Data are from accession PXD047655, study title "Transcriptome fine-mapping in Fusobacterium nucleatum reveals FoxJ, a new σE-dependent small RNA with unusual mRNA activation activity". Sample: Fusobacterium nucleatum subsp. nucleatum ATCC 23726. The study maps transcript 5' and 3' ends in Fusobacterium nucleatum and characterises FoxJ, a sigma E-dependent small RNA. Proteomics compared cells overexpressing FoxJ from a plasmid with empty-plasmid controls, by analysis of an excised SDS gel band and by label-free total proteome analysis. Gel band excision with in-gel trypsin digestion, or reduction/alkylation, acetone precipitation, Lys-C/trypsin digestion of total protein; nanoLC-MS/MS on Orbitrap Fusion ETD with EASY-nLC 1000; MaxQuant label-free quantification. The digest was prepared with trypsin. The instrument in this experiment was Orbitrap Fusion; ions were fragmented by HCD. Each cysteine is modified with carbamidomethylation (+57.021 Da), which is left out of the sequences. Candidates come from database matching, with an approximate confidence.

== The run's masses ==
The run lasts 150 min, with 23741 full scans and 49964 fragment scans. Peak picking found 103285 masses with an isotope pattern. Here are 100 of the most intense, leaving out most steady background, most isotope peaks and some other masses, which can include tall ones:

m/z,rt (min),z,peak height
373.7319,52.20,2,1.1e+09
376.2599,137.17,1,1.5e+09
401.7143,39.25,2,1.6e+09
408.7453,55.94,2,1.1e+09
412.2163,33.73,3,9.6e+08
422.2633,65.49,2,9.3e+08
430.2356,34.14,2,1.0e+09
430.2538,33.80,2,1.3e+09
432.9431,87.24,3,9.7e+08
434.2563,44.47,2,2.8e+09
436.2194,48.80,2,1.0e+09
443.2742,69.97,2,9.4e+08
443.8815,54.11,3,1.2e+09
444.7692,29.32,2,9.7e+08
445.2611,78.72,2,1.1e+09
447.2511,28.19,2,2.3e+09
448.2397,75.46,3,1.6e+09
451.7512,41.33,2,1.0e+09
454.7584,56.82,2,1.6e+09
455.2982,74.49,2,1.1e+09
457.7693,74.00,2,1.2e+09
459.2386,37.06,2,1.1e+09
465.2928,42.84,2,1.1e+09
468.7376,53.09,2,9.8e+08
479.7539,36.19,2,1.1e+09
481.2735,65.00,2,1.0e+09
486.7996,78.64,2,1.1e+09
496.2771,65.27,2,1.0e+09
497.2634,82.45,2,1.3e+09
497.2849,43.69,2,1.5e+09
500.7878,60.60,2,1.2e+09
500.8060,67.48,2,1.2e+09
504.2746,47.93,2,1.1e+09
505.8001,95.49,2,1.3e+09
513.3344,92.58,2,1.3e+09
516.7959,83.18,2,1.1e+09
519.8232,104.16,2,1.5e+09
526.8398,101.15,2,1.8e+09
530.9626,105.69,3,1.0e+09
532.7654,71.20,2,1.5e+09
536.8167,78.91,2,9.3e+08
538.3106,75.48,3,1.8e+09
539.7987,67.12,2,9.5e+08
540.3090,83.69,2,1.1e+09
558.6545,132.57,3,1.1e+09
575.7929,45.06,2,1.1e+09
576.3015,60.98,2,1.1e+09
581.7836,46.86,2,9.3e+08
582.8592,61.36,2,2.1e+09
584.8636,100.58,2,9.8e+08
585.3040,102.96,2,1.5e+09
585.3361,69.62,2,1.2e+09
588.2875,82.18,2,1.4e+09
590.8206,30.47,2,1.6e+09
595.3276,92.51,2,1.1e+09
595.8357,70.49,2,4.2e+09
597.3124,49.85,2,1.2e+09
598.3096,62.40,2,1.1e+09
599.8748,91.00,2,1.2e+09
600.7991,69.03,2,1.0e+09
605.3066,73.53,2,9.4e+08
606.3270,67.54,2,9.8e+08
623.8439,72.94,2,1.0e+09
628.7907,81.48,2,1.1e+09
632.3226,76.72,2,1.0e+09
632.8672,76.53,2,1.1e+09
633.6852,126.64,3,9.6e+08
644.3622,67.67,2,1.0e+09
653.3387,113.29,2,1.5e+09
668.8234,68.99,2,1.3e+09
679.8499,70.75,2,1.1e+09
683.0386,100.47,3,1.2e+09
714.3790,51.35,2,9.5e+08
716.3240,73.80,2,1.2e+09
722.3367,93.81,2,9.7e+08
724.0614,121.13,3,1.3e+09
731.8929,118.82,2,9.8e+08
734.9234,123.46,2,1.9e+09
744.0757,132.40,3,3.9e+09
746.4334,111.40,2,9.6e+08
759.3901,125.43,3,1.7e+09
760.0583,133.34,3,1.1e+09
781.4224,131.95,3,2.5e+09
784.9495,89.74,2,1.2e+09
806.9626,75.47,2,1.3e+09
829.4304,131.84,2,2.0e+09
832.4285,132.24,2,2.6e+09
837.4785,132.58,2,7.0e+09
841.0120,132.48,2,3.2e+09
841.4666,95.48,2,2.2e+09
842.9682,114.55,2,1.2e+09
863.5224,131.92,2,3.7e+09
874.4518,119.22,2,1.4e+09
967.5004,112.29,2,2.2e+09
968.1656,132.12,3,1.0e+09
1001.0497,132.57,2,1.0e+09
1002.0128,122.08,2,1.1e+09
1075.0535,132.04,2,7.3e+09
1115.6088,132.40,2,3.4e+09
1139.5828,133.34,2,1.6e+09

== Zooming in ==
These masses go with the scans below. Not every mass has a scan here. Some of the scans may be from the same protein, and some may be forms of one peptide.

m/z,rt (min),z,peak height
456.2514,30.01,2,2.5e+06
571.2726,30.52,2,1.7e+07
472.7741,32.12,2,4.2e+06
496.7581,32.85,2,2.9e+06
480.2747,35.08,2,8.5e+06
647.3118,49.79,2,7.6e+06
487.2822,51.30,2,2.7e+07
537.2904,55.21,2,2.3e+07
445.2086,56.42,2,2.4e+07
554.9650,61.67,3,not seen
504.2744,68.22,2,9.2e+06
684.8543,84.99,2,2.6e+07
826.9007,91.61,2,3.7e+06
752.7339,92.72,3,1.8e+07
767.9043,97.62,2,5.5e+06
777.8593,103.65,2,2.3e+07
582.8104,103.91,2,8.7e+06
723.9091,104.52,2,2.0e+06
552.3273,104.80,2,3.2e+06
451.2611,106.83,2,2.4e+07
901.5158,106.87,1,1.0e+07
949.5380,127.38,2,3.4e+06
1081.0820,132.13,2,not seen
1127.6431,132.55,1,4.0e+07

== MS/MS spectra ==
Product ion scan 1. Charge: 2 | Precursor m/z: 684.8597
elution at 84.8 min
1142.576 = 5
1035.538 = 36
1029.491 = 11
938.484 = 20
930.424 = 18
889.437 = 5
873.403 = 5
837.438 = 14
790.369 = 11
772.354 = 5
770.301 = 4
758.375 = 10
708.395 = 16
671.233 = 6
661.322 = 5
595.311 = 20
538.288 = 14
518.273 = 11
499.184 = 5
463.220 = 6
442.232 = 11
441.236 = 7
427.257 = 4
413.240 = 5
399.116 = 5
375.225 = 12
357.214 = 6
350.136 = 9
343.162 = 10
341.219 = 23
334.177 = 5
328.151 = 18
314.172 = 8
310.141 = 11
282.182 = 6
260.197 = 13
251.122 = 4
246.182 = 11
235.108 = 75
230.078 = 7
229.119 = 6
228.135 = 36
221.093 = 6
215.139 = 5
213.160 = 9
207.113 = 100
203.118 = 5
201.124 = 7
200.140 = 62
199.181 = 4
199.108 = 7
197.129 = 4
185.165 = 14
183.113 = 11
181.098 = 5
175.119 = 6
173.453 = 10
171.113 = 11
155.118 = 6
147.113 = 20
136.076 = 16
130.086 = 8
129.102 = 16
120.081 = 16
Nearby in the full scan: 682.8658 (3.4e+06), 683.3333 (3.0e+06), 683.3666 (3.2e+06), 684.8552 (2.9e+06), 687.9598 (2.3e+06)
Marked peaks: 147.113 (y1), 246.182 (y2), 375.225 (y3), 538.288 (y4), 595.311 (y5), 708.395 (y6), 837.438 (y7), 938.484 (y8), 1035.538 (y9), 518.273 (y9++), 235.108 (b2), 334.177 (b3), 661.322 (b6), 129.102 (y1-H2O), 130.086 (y1-NH3), 357.214 (y3-H2O), 207.113 (a2), 171.113 (int. IG), 181.098 (int. PT-H2O), 197.129 (int. VP), 199.108 (int. PT), 201.124 (int. EV-CO), 221.093 (int. GY), 229.119 (int. EV), 310.141 (int. PTE-H2O), 328.151 (int. PTE), 350.136 (int. GYE), 441.236 (int. PTEI), 463.220 (int. EIGY), 120.081 (Imm-F), 136.076 (Imm-Y)
Peptide: SFVPTEIGYEVK
Certainty: firm, 99%

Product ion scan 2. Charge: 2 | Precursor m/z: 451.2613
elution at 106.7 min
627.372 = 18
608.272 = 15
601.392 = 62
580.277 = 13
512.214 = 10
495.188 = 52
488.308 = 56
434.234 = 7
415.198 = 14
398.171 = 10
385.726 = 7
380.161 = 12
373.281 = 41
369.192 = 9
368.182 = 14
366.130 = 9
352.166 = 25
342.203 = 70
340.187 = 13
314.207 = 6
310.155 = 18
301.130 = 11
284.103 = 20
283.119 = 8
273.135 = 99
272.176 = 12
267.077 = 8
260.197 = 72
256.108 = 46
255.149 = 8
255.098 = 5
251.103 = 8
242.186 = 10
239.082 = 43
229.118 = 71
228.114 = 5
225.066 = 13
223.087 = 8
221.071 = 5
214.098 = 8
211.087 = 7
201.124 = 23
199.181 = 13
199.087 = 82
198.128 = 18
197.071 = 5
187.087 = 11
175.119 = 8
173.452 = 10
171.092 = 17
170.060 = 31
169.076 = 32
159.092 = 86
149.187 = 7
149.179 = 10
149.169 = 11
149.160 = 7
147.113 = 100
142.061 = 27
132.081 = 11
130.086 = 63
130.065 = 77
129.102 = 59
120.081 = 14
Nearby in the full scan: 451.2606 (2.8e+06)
Marked peaks: 147.113 (y1), 260.197 (y2), 373.281 (y3), 488.308 (y4), 601.392 (y5), 301.130 (b2), 129.102 (y1-H2O), 130.086 (y1-NH3), 242.186 (y2-H2O), 385.726 (y6-NH3++), 283.119 (b2-H2O), 284.103 (b2-NH3), 512.214 (b4-NH3), 273.135 (a2), 342.203 (int. IDL), 415.198 (int. WID), 159.092 (Imm-W)
Peptide: NWIDLLK
Certainty: firm, 99%

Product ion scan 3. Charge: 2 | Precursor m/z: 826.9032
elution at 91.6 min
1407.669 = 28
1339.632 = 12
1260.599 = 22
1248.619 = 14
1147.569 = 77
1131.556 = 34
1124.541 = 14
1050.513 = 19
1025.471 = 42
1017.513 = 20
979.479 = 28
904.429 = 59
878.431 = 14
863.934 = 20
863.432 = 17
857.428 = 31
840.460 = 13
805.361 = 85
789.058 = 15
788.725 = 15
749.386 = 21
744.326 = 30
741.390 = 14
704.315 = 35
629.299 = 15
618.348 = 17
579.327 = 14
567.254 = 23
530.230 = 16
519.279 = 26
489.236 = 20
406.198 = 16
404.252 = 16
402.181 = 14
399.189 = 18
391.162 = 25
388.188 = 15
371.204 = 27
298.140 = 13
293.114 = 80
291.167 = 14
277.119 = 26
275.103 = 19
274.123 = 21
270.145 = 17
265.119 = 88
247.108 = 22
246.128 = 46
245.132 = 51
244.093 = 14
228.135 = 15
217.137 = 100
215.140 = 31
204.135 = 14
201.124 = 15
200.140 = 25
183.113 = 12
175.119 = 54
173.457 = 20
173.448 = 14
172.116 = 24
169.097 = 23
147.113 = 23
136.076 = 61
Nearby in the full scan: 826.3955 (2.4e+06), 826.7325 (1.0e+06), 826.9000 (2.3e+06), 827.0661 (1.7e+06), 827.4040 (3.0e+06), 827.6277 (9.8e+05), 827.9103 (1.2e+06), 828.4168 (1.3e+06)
Marked peaks: 175.119 (y1), 567.254 (y4), 704.315 (y5), 805.361 (y6), 904.429 (y7), 1017.513 (y8), 1131.556 (y9), 1260.599 (y10), 1407.669 (y11), 245.132 (b2), 1248.619 (b10), 217.137 (a2), 391.162 (int. FEN), 402.181 (int. THY), 136.076 (Imm-Y)
Peptide: MIFENLVTHYNDR at M+1
Certainty: firm, 99%

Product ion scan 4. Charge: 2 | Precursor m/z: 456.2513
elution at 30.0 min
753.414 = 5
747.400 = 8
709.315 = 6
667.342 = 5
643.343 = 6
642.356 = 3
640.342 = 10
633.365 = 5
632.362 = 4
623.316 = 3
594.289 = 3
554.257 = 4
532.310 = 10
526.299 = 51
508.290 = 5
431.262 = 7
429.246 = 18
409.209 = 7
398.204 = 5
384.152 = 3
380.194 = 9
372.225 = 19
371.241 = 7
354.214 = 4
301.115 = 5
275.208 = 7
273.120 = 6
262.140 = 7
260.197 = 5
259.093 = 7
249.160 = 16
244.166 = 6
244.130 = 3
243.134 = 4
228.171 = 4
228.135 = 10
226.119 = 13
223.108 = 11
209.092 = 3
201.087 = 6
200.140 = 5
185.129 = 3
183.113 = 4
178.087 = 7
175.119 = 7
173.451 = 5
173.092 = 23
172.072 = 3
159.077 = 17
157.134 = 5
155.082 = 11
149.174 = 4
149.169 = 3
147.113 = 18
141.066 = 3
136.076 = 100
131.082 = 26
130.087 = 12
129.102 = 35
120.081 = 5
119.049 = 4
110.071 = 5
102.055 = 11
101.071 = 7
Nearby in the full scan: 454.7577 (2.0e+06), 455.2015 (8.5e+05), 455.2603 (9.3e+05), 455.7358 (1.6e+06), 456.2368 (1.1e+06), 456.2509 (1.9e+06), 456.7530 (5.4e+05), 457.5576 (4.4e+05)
Marked peaks: 147.113 (y1), 372.225 (y3), 429.246 (y4), 526.299 (y5), 640.342 (y6), 159.077 (b2), 129.102 (y1-H2O), 130.087 (y1-NH3), 354.214 (y3-H2O), 623.316 (y6-NH3), 141.066 (b2-H2O), 131.082 (a2), 244.166 (a3), 380.194 (int. PGPQ), 101.071 (Imm-Q)
Peptide: SAINPGPQK
Certainty: firm, 99%

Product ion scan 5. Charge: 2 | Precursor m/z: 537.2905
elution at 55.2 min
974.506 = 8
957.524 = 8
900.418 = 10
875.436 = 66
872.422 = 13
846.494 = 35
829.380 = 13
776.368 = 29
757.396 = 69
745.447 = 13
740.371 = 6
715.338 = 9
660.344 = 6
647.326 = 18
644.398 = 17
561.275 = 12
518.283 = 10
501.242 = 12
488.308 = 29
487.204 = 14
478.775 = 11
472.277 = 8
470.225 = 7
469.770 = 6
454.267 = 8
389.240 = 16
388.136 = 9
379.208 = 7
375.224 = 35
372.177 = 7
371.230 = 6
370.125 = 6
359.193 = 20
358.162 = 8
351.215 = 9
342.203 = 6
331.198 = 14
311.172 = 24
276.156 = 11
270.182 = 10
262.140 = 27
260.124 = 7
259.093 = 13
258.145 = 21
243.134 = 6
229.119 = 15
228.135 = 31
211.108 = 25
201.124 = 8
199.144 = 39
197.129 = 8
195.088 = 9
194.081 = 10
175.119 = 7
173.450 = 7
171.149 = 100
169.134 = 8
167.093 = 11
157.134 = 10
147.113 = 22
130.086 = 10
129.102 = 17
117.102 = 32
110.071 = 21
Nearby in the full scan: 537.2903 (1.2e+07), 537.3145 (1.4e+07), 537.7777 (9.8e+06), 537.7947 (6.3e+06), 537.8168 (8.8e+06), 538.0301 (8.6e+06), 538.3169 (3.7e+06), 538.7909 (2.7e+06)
Marked peaks: 147.113 (y1), 276.156 (y2), 389.240 (y3), 518.283 (y4), 647.326 (y5), 776.368 (y6), 875.436 (y7), 974.506 (y8), 199.144 (b2), 129.102 (y1-H2O), 130.086 (y1-NH3), 258.145 (y2-H2O), 371.230 (y3-H2O), 171.149 (a2), 358.162 (int. VEE), 370.125 (int. EEE-H2O), 372.177 (int. EEL), 388.136 (int. EEE), 487.204 (int. VEEE)
Peptide: VVVEEELEK
Certainty: firm, 99%

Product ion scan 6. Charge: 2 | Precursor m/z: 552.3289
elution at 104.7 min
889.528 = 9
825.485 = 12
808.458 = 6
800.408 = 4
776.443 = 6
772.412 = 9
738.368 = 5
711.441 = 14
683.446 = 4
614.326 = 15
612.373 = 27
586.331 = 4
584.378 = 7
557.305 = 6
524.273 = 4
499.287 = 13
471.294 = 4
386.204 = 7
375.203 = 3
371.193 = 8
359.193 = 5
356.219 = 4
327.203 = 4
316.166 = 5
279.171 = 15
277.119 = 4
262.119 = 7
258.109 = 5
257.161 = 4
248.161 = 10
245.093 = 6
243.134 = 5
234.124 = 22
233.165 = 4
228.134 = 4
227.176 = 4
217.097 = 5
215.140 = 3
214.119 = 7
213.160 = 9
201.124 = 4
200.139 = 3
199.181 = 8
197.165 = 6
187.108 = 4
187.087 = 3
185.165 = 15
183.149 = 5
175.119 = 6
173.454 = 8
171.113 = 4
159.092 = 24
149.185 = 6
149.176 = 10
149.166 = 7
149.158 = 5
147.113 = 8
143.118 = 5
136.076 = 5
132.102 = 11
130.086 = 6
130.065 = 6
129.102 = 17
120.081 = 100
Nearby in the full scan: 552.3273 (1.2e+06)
Marked peaks: 132.102 (y1), 279.171 (y2), 257.161 (b2), 386.204 (b3), 499.287 (b4), 612.373 (b5), 711.441 (b6), 825.485 (b7), 375.203 (y3-H2O), 808.458 (b7-NH3), 471.294 (a4), 584.378 (a5), 683.446 (a6), 327.203 (int. LVN), 356.219 (int. EIL), 371.193 (int. QEI), 120.081 (Imm-F)
Peptide: KQEILVNFL
Certainty: firm, 99%

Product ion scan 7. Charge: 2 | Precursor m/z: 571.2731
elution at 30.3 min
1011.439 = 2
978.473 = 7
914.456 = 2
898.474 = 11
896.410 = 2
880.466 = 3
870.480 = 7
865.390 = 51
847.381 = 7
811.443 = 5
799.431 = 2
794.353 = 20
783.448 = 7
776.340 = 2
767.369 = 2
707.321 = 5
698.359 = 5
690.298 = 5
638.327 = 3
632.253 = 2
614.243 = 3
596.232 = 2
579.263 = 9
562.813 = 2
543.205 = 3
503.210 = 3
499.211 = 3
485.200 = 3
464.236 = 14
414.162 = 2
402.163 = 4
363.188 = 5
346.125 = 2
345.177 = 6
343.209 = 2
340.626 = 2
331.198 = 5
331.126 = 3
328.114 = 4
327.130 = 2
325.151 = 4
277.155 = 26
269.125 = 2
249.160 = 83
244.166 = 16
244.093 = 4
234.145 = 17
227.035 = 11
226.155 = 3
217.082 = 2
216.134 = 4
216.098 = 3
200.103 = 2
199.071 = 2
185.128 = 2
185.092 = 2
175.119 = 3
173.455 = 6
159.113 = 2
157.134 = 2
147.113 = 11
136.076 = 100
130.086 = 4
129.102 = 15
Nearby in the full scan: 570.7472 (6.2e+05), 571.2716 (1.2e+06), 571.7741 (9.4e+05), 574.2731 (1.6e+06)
Marked peaks: 147.113 (y1), 234.145 (y2), 363.188 (y3), 464.236 (y4), 579.263 (y5), 707.321 (y6), 794.353 (y7), 865.390 (y8), 978.473 (y9), 277.155 (b2), 129.102 (y1-H2O), 130.086 (y1-NH3), 216.134 (y2-H2O), 345.177 (y3-H2O), 690.298 (y6-NH3), 776.340 (y7-H2O), 847.381 (y8-H2O), 249.160 (a2), 157.134 (int. LA-CO), 185.128 (int. LA), 199.071 (int. DT-H2O), 216.098 (int. SQ), 217.082 (int. DT), 244.093 (int. QD), 328.114 (int. DTE-H2O), 331.126 (int. SQD), 346.125 (int. DTE), 402.163 (int. ASQD), 136.076 (Imm-Y)
Peptide: YLASQDTESK
Certainty: firm, 99%
Probable co-eluting peptide: SVRPSNGISPK (2+), giving 244.166 (y2), 331.198 (y3), 343.209 (b3), 698.359 (b7), 799.431 (y8), 811.443 (b8), 898.474 (b9)

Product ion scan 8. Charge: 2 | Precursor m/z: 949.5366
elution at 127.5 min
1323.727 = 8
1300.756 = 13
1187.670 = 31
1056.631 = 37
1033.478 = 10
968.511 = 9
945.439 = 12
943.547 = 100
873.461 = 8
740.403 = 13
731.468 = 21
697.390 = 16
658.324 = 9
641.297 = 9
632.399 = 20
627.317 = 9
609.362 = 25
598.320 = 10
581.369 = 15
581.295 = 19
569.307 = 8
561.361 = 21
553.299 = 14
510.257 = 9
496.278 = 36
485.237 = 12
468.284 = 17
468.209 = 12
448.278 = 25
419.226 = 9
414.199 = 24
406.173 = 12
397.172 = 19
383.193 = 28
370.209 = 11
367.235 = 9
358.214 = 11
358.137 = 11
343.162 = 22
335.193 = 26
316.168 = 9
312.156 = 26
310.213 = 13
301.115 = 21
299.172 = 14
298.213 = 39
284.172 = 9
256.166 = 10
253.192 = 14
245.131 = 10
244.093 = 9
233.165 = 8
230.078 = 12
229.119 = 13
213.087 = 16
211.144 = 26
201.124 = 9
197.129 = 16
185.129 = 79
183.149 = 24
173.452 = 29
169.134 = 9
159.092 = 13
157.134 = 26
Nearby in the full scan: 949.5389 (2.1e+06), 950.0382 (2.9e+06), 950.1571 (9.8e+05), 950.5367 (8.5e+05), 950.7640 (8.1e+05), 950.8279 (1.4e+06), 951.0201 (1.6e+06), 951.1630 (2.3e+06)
Marked peaks: 335.193 (y3), 448.278 (y4), 561.361 (y5), 632.399 (y6), 731.468 (y7), 943.547 (y9), 1056.631 (y10), 1187.670 (y11), 1300.756 (y12), 185.129 (b2), 298.213 (b3), 598.320 (b6), 581.295 (b6-NH3), 157.134 (a2), 256.166 (int. ALA), 299.172 (int. LAN), 301.115 (int. AND), 312.156 (int. PDV), 343.162 (int. NDL), 358.214 (int. LML), 370.209 (int. ALAN), 383.193 (int. PDVA), 414.199 (int. LAND), 496.278 (int. PDVAL), 609.362 (int. PDVALL)
Peptide: IALANDLMLPDVALLSTK
Certainty: firm, 99%

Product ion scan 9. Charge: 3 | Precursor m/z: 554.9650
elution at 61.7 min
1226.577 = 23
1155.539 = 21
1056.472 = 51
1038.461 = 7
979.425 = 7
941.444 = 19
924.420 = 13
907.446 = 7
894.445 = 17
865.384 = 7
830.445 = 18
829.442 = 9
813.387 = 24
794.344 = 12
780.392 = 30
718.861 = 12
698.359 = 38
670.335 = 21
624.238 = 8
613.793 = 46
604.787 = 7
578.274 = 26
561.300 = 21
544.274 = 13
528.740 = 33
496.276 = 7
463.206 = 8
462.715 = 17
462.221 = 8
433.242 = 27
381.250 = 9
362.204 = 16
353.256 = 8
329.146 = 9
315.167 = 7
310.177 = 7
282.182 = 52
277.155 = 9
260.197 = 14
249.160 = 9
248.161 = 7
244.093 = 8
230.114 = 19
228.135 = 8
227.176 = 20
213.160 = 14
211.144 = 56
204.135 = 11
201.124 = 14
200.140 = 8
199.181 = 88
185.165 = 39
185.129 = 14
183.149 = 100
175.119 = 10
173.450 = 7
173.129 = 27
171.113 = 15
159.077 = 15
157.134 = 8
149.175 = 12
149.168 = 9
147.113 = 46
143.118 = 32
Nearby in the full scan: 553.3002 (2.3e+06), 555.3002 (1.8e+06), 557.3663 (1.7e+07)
Marked peaks: 147.113 (y1), 248.161 (y2), 362.204 (y4), 433.242 (y5), 561.300 (y6), 698.359 (y7), 813.387 (y8), 941.444 (y9), 1056.472 (y10), 528.740 (y10++), 1155.539 (y11), 578.274 (y11++), 1226.577 (y12), 613.793 (y12++), 670.335 (y13++), 718.861 (y14++), 227.176 (b2), 544.274 (y6-NH3), 924.420 (y9-NH3), 462.221 (y9-H2O++), 462.715 (y9-NH3++), 1038.461 (y10-H2O), 604.787 (y12-H2O++), 199.181 (a2), 143.118 (int. AV-CO), 157.134 (int. LA-CO), 159.077 (int. GT), 171.113 (int. AV), 183.149 (int. IP-CO), 185.129 (int. LA), 211.144 (int. IP), 244.093 (int. DQ), 282.182 (int. PLA), 381.250 (int. PLAV), 496.276 (int. PLAVD)
Peptide: IIPLAVDQDHQAGGTK
Certainty: firm, 99%

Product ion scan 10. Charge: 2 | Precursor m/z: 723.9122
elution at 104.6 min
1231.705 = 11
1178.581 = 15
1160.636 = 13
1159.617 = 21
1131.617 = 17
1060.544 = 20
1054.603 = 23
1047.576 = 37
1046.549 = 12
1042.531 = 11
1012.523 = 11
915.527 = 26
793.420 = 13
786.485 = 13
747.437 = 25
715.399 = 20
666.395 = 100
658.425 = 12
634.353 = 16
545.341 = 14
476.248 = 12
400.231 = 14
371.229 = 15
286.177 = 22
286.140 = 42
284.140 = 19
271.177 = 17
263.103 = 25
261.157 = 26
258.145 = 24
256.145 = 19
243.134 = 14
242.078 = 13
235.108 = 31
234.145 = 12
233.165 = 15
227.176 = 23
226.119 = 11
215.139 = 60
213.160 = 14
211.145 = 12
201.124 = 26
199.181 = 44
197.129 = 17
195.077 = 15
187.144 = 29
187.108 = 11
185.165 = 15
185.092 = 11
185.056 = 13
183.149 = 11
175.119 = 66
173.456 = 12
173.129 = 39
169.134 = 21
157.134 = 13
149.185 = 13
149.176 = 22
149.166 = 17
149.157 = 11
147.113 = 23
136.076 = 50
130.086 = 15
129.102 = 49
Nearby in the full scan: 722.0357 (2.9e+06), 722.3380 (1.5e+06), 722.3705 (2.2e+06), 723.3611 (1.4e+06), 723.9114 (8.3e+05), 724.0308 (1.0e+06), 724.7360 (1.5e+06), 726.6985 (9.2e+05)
Marked peaks: 175.119 (y1), 545.341 (y5), 658.425 (y6), 786.485 (y7), 915.527 (y8), 666.395 (y11++), 263.103 (b2), 1060.544 (b9), 1159.617 (b10), 271.177 (y2-NH3), 1054.603 (y9-NH3), 1042.531 (b9-H2O), 235.108 (a2), 1131.617 (a10), 715.399 (precursor-NH3++), 258.145 (int. ASV), 371.229 (int. LASV)
Peptide: DFIREQLASVLR
Certainty: good, 90%

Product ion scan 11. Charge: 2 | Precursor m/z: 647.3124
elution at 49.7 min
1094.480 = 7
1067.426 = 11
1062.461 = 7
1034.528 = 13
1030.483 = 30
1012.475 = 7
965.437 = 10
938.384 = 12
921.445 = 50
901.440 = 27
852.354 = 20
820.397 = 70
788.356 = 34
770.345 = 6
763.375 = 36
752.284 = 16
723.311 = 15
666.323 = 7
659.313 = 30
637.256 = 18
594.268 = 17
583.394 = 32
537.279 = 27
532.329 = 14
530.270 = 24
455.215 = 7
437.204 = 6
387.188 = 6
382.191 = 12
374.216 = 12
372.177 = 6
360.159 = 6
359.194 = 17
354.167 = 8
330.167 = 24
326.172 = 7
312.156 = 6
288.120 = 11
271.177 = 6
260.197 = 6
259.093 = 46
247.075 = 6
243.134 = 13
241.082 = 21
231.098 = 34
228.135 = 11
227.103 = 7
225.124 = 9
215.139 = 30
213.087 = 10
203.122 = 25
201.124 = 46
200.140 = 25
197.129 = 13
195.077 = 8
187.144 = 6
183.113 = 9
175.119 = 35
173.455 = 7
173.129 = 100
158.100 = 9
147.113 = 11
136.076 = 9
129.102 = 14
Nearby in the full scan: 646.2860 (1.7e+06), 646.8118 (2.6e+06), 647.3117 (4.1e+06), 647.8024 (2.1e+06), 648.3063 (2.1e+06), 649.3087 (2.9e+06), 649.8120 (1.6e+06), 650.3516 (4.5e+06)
Marked peaks: 175.119 (y1), 374.216 (y3), 537.279 (y4), 666.323 (y5), 763.375 (y6), 382.191 (y6++), 820.397 (y7), 921.445 (y8), 1034.528 (y9), 259.093 (b2), 372.177 (b3), 241.082 (b2-H2O), 354.167 (b3-H2O), 455.215 (b4-H2O), 231.098 (a2), 136.076 (Imm-Y)
Peptide: EELTGPEYAQR at M+1
Certainty: good, 90%
Probable co-eluting peptide: SIELEEGNTM(+15.99)R (2+), giving 201.124 (b2), 330.167 (b3), 594.268 (y5), 723.311 (y6), 852.354 (y7), 965.437 (y8), 1094.480 (y9)

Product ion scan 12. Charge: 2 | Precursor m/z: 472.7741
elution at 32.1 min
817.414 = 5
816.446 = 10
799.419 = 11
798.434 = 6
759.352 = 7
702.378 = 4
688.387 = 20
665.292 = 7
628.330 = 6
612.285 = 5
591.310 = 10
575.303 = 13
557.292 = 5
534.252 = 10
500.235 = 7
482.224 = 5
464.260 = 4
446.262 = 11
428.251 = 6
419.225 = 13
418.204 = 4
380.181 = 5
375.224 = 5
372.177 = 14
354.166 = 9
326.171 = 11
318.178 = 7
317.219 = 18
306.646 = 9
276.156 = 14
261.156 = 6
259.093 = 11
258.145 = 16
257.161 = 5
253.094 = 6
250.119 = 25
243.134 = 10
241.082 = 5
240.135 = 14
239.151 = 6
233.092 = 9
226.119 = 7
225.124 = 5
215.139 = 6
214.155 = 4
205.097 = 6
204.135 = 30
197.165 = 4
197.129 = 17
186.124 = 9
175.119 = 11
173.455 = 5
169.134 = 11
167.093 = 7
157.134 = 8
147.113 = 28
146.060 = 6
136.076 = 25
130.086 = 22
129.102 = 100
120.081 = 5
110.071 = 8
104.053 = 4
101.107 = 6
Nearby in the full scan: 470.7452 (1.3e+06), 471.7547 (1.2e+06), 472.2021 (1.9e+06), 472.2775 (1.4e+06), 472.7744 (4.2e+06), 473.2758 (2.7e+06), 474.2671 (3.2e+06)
Marked peaks: 147.113 (y1), 204.135 (y2), 317.219 (y3), 446.262 (y4), 575.303 (y5), 688.387 (y6), 816.446 (y7), 257.161 (b2), 628.330 (b5), 798.434 (b7), 129.102 (y1-H2O), 130.086 (y1-NH3), 186.124 (y2-H2O), 428.251 (y4-H2O), 557.292 (y5-H2O), 799.419 (y7-NH3), 239.151 (b2-H2O), 240.135 (b2-NH3), 101.107 (a1), 464.260 (precursor-NH3++), 354.166 (int. IEE-H2O), 372.177 (int. IEE), 500.235 (int. QIEE)
Peptide: KQIEELGK
Certainty: firm, 99%
Probable co-eluting peptide: NYMDTGNK (2+), giving 261.156 (y2), 318.178 (y3), 419.225 (y4), 534.252 (y5), 665.292 (y6)

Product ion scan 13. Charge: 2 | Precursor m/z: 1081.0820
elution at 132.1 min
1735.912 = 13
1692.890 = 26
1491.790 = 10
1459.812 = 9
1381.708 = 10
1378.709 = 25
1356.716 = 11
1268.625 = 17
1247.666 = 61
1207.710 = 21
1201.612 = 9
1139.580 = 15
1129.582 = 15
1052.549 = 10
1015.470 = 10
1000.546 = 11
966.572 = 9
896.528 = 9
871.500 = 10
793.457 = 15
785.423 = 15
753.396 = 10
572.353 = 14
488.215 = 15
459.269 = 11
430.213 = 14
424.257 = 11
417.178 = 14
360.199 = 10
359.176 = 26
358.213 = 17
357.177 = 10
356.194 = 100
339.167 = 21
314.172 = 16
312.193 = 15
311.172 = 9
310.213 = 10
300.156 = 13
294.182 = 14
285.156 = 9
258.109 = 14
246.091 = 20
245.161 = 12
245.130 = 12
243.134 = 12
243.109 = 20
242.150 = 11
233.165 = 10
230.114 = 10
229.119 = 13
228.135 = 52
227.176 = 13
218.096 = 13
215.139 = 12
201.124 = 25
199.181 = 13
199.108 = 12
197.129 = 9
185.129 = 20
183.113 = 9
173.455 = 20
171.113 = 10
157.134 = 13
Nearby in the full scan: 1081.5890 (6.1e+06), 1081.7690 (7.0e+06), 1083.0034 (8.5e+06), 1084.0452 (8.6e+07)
Marked peaks: 753.396 (y6), 1052.549 (y9), 1139.580 (y10), 1268.625 (y11), 1381.708 (y12), 1692.890 (y15), 228.135 (b2), 356.194 (b3), 339.167 (b3-NH3), 294.182 (int. IPT-H2O), 300.156 (int. GIE), 312.193 (int. IPT), 357.177 (int. IEN)
Peptide: LNQIPTLIESGIENFMITK
Certainty: good, 90%

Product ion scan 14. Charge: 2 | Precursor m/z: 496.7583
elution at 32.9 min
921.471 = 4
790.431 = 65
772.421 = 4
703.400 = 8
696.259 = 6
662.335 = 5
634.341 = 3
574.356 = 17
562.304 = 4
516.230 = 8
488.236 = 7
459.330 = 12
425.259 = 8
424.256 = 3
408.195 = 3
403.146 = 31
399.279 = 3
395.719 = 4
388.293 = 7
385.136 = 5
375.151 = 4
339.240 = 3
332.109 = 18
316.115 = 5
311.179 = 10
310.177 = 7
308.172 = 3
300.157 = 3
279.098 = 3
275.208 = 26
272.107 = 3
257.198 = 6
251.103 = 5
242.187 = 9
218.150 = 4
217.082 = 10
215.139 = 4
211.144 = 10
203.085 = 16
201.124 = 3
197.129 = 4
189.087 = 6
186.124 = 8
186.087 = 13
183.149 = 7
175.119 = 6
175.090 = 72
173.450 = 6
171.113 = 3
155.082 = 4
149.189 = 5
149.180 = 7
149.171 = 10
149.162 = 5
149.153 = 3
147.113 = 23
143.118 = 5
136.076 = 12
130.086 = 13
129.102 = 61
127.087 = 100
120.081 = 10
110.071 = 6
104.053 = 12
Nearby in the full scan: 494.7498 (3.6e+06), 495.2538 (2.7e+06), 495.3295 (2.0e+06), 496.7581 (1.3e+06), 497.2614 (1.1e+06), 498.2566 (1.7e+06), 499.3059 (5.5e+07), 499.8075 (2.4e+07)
Marked peaks: 147.113 (y1), 275.208 (y2), 388.293 (y3), 459.330 (y4), 574.356 (y5), 703.400 (y6), 790.431 (y7), 395.719 (y7++), 921.471 (y8), 203.085 (b2), 129.102 (y1-H2O), 130.086 (y1-NH3), 257.198 (y2-H2O), 772.421 (y7-H2O), 272.107 (b3-H2O), 175.090 (a2), 300.157 (int. DAL), 316.115 (int. EDA), 332.109 (int. SED), 403.146 (int. SEDA), 104.053 (Imm-M)
Peptide: AMSEDALKK
Certainty: firm, 99%

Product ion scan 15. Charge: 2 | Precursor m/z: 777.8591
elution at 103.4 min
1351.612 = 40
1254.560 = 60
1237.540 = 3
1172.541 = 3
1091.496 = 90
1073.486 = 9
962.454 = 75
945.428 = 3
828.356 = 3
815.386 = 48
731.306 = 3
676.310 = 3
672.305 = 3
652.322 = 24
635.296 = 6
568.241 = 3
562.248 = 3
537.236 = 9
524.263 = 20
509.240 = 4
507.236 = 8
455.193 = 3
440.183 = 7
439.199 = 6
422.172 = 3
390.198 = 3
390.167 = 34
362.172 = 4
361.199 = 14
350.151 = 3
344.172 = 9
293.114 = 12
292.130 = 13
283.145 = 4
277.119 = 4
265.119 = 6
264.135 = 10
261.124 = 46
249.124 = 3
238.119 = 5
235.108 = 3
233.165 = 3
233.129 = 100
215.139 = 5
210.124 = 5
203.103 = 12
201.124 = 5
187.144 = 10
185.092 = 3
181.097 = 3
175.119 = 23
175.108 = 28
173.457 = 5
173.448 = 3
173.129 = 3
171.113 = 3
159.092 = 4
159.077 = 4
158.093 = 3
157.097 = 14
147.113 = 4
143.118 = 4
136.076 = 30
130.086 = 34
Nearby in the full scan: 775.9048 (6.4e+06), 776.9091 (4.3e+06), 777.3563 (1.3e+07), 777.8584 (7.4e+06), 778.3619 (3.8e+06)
Marked peaks: none
Peptide: no confident match
A peptide near this m/z would explain some peaks: TTPYEFYQYWR (2+), giving 175.119 (y1), 203.103 (b2), 361.199 (y2), 524.263 (y3), 652.322 (y4), 815.386 (y5), 962.454 (y6), 1091.496 (y7), 1254.560 (y8), 1351.612 (y9)

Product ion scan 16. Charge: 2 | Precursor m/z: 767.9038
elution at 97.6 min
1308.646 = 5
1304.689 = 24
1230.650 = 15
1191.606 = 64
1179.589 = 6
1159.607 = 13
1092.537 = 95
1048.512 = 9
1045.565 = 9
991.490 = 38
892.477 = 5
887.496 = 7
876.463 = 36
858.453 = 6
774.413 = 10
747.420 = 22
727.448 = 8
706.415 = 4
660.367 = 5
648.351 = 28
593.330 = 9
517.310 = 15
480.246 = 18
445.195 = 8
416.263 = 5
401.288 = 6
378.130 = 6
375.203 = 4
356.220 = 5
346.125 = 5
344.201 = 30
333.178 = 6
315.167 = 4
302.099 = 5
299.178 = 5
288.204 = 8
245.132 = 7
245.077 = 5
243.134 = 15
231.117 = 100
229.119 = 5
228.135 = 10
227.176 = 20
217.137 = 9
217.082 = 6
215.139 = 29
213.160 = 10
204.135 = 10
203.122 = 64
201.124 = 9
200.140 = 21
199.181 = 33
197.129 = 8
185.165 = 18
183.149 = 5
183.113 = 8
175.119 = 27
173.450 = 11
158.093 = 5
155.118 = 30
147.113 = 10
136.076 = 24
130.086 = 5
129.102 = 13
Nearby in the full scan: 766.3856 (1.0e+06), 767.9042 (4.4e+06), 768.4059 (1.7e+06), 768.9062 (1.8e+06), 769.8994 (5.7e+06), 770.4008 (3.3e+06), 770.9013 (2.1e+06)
Marked peaks: 175.119 (y1), 288.204 (y2), 416.263 (y3), 517.310 (y4), 648.351 (y5), 747.420 (y6), 876.463 (y7), 991.490 (y8), 1092.537 (y9), 1191.606 (y10), 1304.689 (y11), 231.117 (b2), 344.201 (b3), 158.093 (y1-NH3), 858.453 (y7-H2O), 203.122 (a2), 183.113 (int. VT-H2O), 185.165 (int. IV-CO), 201.124 (int. VT), 213.160 (int. IV), 217.082 (int. TD), 217.137 (int. MI-CO), 229.119 (int. EV), 245.077 (int. DE), 245.132 (int. MI), 346.125 (int. TDE), 445.195 (int. VTDE)
Peptide: VMIVTDEVMTQLR
Certainty: firm, 99%

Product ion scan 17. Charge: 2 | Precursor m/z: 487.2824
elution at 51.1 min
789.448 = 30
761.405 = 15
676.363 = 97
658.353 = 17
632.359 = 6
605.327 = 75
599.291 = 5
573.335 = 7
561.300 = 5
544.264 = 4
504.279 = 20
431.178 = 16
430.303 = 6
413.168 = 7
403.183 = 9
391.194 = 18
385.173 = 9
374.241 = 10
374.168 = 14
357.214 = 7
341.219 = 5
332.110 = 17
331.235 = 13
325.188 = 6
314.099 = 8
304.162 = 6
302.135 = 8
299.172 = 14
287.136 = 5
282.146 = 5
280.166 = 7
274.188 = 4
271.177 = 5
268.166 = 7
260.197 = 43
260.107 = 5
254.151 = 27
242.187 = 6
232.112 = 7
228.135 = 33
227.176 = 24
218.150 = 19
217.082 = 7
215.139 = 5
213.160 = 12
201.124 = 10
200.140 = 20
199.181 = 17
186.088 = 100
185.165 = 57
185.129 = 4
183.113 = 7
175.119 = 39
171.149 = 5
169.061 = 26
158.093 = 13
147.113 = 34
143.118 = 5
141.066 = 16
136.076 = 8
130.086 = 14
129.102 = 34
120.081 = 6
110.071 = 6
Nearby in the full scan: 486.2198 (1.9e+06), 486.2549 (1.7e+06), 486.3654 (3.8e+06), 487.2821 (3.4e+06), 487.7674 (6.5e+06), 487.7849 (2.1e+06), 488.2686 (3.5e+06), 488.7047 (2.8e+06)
Marked peaks: 147.113 (y1), 218.150 (y2), 331.235 (y3), 430.303 (y4), 632.359 (y6), 761.405 (y7), 213.160 (b2), 544.264 (b5), 129.102 (y1-H2O), 130.086 (y1-NH3), 200.140 (y2-H2O), 201.124 (y2-NH3), 185.165 (a2)
Peptide: LVESDVIAK
Certainty: firm, 99%

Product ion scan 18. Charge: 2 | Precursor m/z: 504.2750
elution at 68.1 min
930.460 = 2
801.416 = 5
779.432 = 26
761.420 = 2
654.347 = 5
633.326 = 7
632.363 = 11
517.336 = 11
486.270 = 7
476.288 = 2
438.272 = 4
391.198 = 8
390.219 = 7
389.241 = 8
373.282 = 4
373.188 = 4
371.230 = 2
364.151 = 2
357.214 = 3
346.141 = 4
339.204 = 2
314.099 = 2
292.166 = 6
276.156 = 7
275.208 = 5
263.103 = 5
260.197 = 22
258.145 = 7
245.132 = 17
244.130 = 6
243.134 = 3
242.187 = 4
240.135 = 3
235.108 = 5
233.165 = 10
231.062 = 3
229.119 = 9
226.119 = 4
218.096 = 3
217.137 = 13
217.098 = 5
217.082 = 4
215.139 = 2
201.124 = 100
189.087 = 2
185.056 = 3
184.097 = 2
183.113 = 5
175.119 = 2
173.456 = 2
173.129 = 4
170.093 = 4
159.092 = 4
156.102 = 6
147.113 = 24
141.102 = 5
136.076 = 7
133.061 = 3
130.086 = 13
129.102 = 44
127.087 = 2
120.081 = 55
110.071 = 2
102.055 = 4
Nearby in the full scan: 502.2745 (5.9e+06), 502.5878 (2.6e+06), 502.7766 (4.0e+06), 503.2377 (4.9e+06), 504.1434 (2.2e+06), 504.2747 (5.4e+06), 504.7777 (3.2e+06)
Marked peaks: 147.113 (y1), 276.156 (y2), 389.241 (y3), 517.336 (y4), 632.363 (y5), 779.432 (y6), 390.219 (y6++), 229.119 (b2), 129.102 (y1-H2O), 130.086 (y1-NH3), 258.145 (y2-H2O), 371.230 (y3-H2O), 761.420 (y6-H2O), 201.124 (a2), 215.139 (int. IE-CO), 235.108 (int. FD-CO), 242.187 (int. KI), 243.134 (int. IE), 244.130 (int. DK), 263.103 (int. FD), 357.214 (int. DKI), 391.198 (int. FDK), 102.055 (Imm-E), 120.081 (Imm-F)
Peptide: DIFDKIEK
Certainty: firm, 99%

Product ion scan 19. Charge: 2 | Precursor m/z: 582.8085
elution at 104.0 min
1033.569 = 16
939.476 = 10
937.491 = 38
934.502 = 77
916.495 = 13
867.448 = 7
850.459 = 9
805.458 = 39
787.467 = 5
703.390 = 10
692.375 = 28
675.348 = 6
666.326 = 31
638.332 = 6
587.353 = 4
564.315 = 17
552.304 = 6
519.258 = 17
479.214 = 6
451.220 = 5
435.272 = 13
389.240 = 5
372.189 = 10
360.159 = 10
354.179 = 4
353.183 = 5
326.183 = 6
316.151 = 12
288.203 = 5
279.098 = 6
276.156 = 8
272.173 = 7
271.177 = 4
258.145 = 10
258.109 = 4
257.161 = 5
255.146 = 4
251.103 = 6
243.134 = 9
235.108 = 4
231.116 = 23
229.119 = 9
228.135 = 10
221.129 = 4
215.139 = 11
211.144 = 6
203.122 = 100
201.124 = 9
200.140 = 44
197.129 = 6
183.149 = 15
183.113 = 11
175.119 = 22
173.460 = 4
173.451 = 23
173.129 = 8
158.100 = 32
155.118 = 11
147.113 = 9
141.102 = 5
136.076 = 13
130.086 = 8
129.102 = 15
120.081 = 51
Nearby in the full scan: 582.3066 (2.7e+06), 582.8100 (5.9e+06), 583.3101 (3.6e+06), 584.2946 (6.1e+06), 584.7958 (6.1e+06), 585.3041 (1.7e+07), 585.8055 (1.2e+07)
Marked peaks: 175.119 (y1), 288.203 (y2), 435.272 (y3), 564.315 (y4), 692.375 (y5), 805.458 (y6), 934.502 (y7), 1033.569 (y8), 231.116 (b2), 360.159 (b3), 271.177 (y2-NH3), 675.348 (y5-NH3), 916.495 (y7-H2O), 203.122 (a2), 201.124 (int. VE-CO), 215.139 (int. EL-CO), 229.119 (int. VE), 243.134 (int. EL), 258.109 (int. QE), 120.081 (Imm-F)
Peptide: MVELQEFLR
Certainty: firm, 99%
Probable co-eluting peptide: KGADFFPLTVDYIEK (3+), giving 147.113 (y1), 257.161 (b3), 276.156 (y2), 372.189 (b4), 389.240 (y3), 519.258 (b5), 552.304 (y4), 666.326 (b6), 867.448 (y7)

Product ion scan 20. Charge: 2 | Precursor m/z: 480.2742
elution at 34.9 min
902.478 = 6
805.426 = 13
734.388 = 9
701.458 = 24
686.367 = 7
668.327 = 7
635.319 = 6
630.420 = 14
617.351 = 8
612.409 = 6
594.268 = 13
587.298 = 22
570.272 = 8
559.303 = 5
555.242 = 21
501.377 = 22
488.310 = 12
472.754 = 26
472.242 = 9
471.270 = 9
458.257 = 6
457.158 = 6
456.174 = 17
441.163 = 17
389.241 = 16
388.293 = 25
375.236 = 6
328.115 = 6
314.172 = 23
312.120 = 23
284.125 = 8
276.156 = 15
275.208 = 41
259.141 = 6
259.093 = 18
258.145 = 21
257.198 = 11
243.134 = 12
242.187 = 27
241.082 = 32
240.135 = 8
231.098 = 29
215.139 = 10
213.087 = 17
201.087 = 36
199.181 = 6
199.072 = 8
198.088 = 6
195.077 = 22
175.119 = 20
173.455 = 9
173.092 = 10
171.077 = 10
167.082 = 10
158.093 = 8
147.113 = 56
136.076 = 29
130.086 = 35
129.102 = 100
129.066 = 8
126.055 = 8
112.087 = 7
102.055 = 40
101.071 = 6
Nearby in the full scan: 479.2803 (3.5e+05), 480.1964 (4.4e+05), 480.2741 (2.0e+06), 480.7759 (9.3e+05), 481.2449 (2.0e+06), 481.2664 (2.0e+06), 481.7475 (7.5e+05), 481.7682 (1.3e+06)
Marked peaks: 147.113 (y1), 275.208 (y2), 388.293 (y3), 501.377 (y4), 630.420 (y5), 701.458 (y6), 259.093 (b2), 129.102 (y1-H2O), 130.086 (y1-NH3), 257.198 (y2-H2O), 612.409 (y5-H2O), 241.082 (b2-H2O), 312.120 (b3-H2O), 441.163 (b4-H2O), 102.055 (a1), 231.098 (a2), 471.270 (precursor-H2O++), 314.172 (int. AEI)
Peptide: EEAEILKK
Certainty: firm, 99%
Probable co-eluting peptide: RAVMEVTR (2+), giving 175.119 (y1), 375.236 (y3), 458.257 (b4), 587.298 (b5), 635.319 (y5), 686.367 (b6), 734.388 (y6), 805.426 (y7)

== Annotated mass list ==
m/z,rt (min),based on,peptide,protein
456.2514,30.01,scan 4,SAINPGPQK,cbiD
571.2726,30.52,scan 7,YLASQDTESK,topA
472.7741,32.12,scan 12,KQIEELGK,topA
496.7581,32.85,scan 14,AMSEDALKK,cbiD
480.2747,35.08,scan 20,EEAEILKK,topA
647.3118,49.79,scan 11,EELTGPEYAQR at M+1,Pyridine nucleotide-disulfide oxidoreductase (D5RC45)
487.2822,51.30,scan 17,LVESDVIAK,topA
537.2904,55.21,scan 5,VVVEEELEK,topA
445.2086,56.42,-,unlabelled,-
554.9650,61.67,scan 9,IIPLAVDQDHQAGGTK,cas5
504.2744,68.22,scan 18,DIFDKIEK,topA
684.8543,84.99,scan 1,SFVPTEIGYEVK,topA
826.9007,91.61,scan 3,MIFENLVTHYNDR at M+1,adh
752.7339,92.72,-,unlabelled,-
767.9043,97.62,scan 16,VMIVTDEVMTQLR,adh
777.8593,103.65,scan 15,unlabelled,-
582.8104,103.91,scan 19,MVELQEFLR,cas5
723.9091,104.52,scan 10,DFIREQLASVLR,pilT
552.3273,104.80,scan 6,KQEILVNFL,cas5
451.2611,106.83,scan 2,NWIDLLK,topA
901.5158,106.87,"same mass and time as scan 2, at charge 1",NWIDLLK,topA
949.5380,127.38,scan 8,IALANDLMLPDVALLSTK,adh
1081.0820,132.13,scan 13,LNQIPTLIESGIENFMITK,pilT
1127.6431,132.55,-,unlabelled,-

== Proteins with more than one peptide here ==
- Scans 1, 2, 5, 7, 12, 17, 18 and 20: 8 peptides of DNA topoisomerase 1 (topA, D5RCN1). These scans cover residues 500-511, 543-549, 564-581, 596-605, 629-636 and 702-717 of its 756 residues.
- Scans 3, 8 and 16: 3 peptides of Alcohol dehydrogenase, iron-dependent (adh, D5REA9). These scans cover residues 28-40, 146-163 and 207-219 of its 372 residues.
- Scans 4 and 14: 2 peptides of Cobalt-precorrin-5B C(1)-methyltransferase (cbiD, Q8REW8). These scans cover residues 125-133 and 188-196 of its 375 residues.
- Scans 6, 9 and 19: 3 peptides of CRISPR-associated protein Cas5 (cas5, D5RD28). These scans cover residues 265-273, 294-309 and 358-366 of its 366 residues.
- Scans 10 and 13: 2 peptides of Twitching motility protein (pilT, D5RF97). These scans cover residues 240-251 and 286-304 of its 316 residues.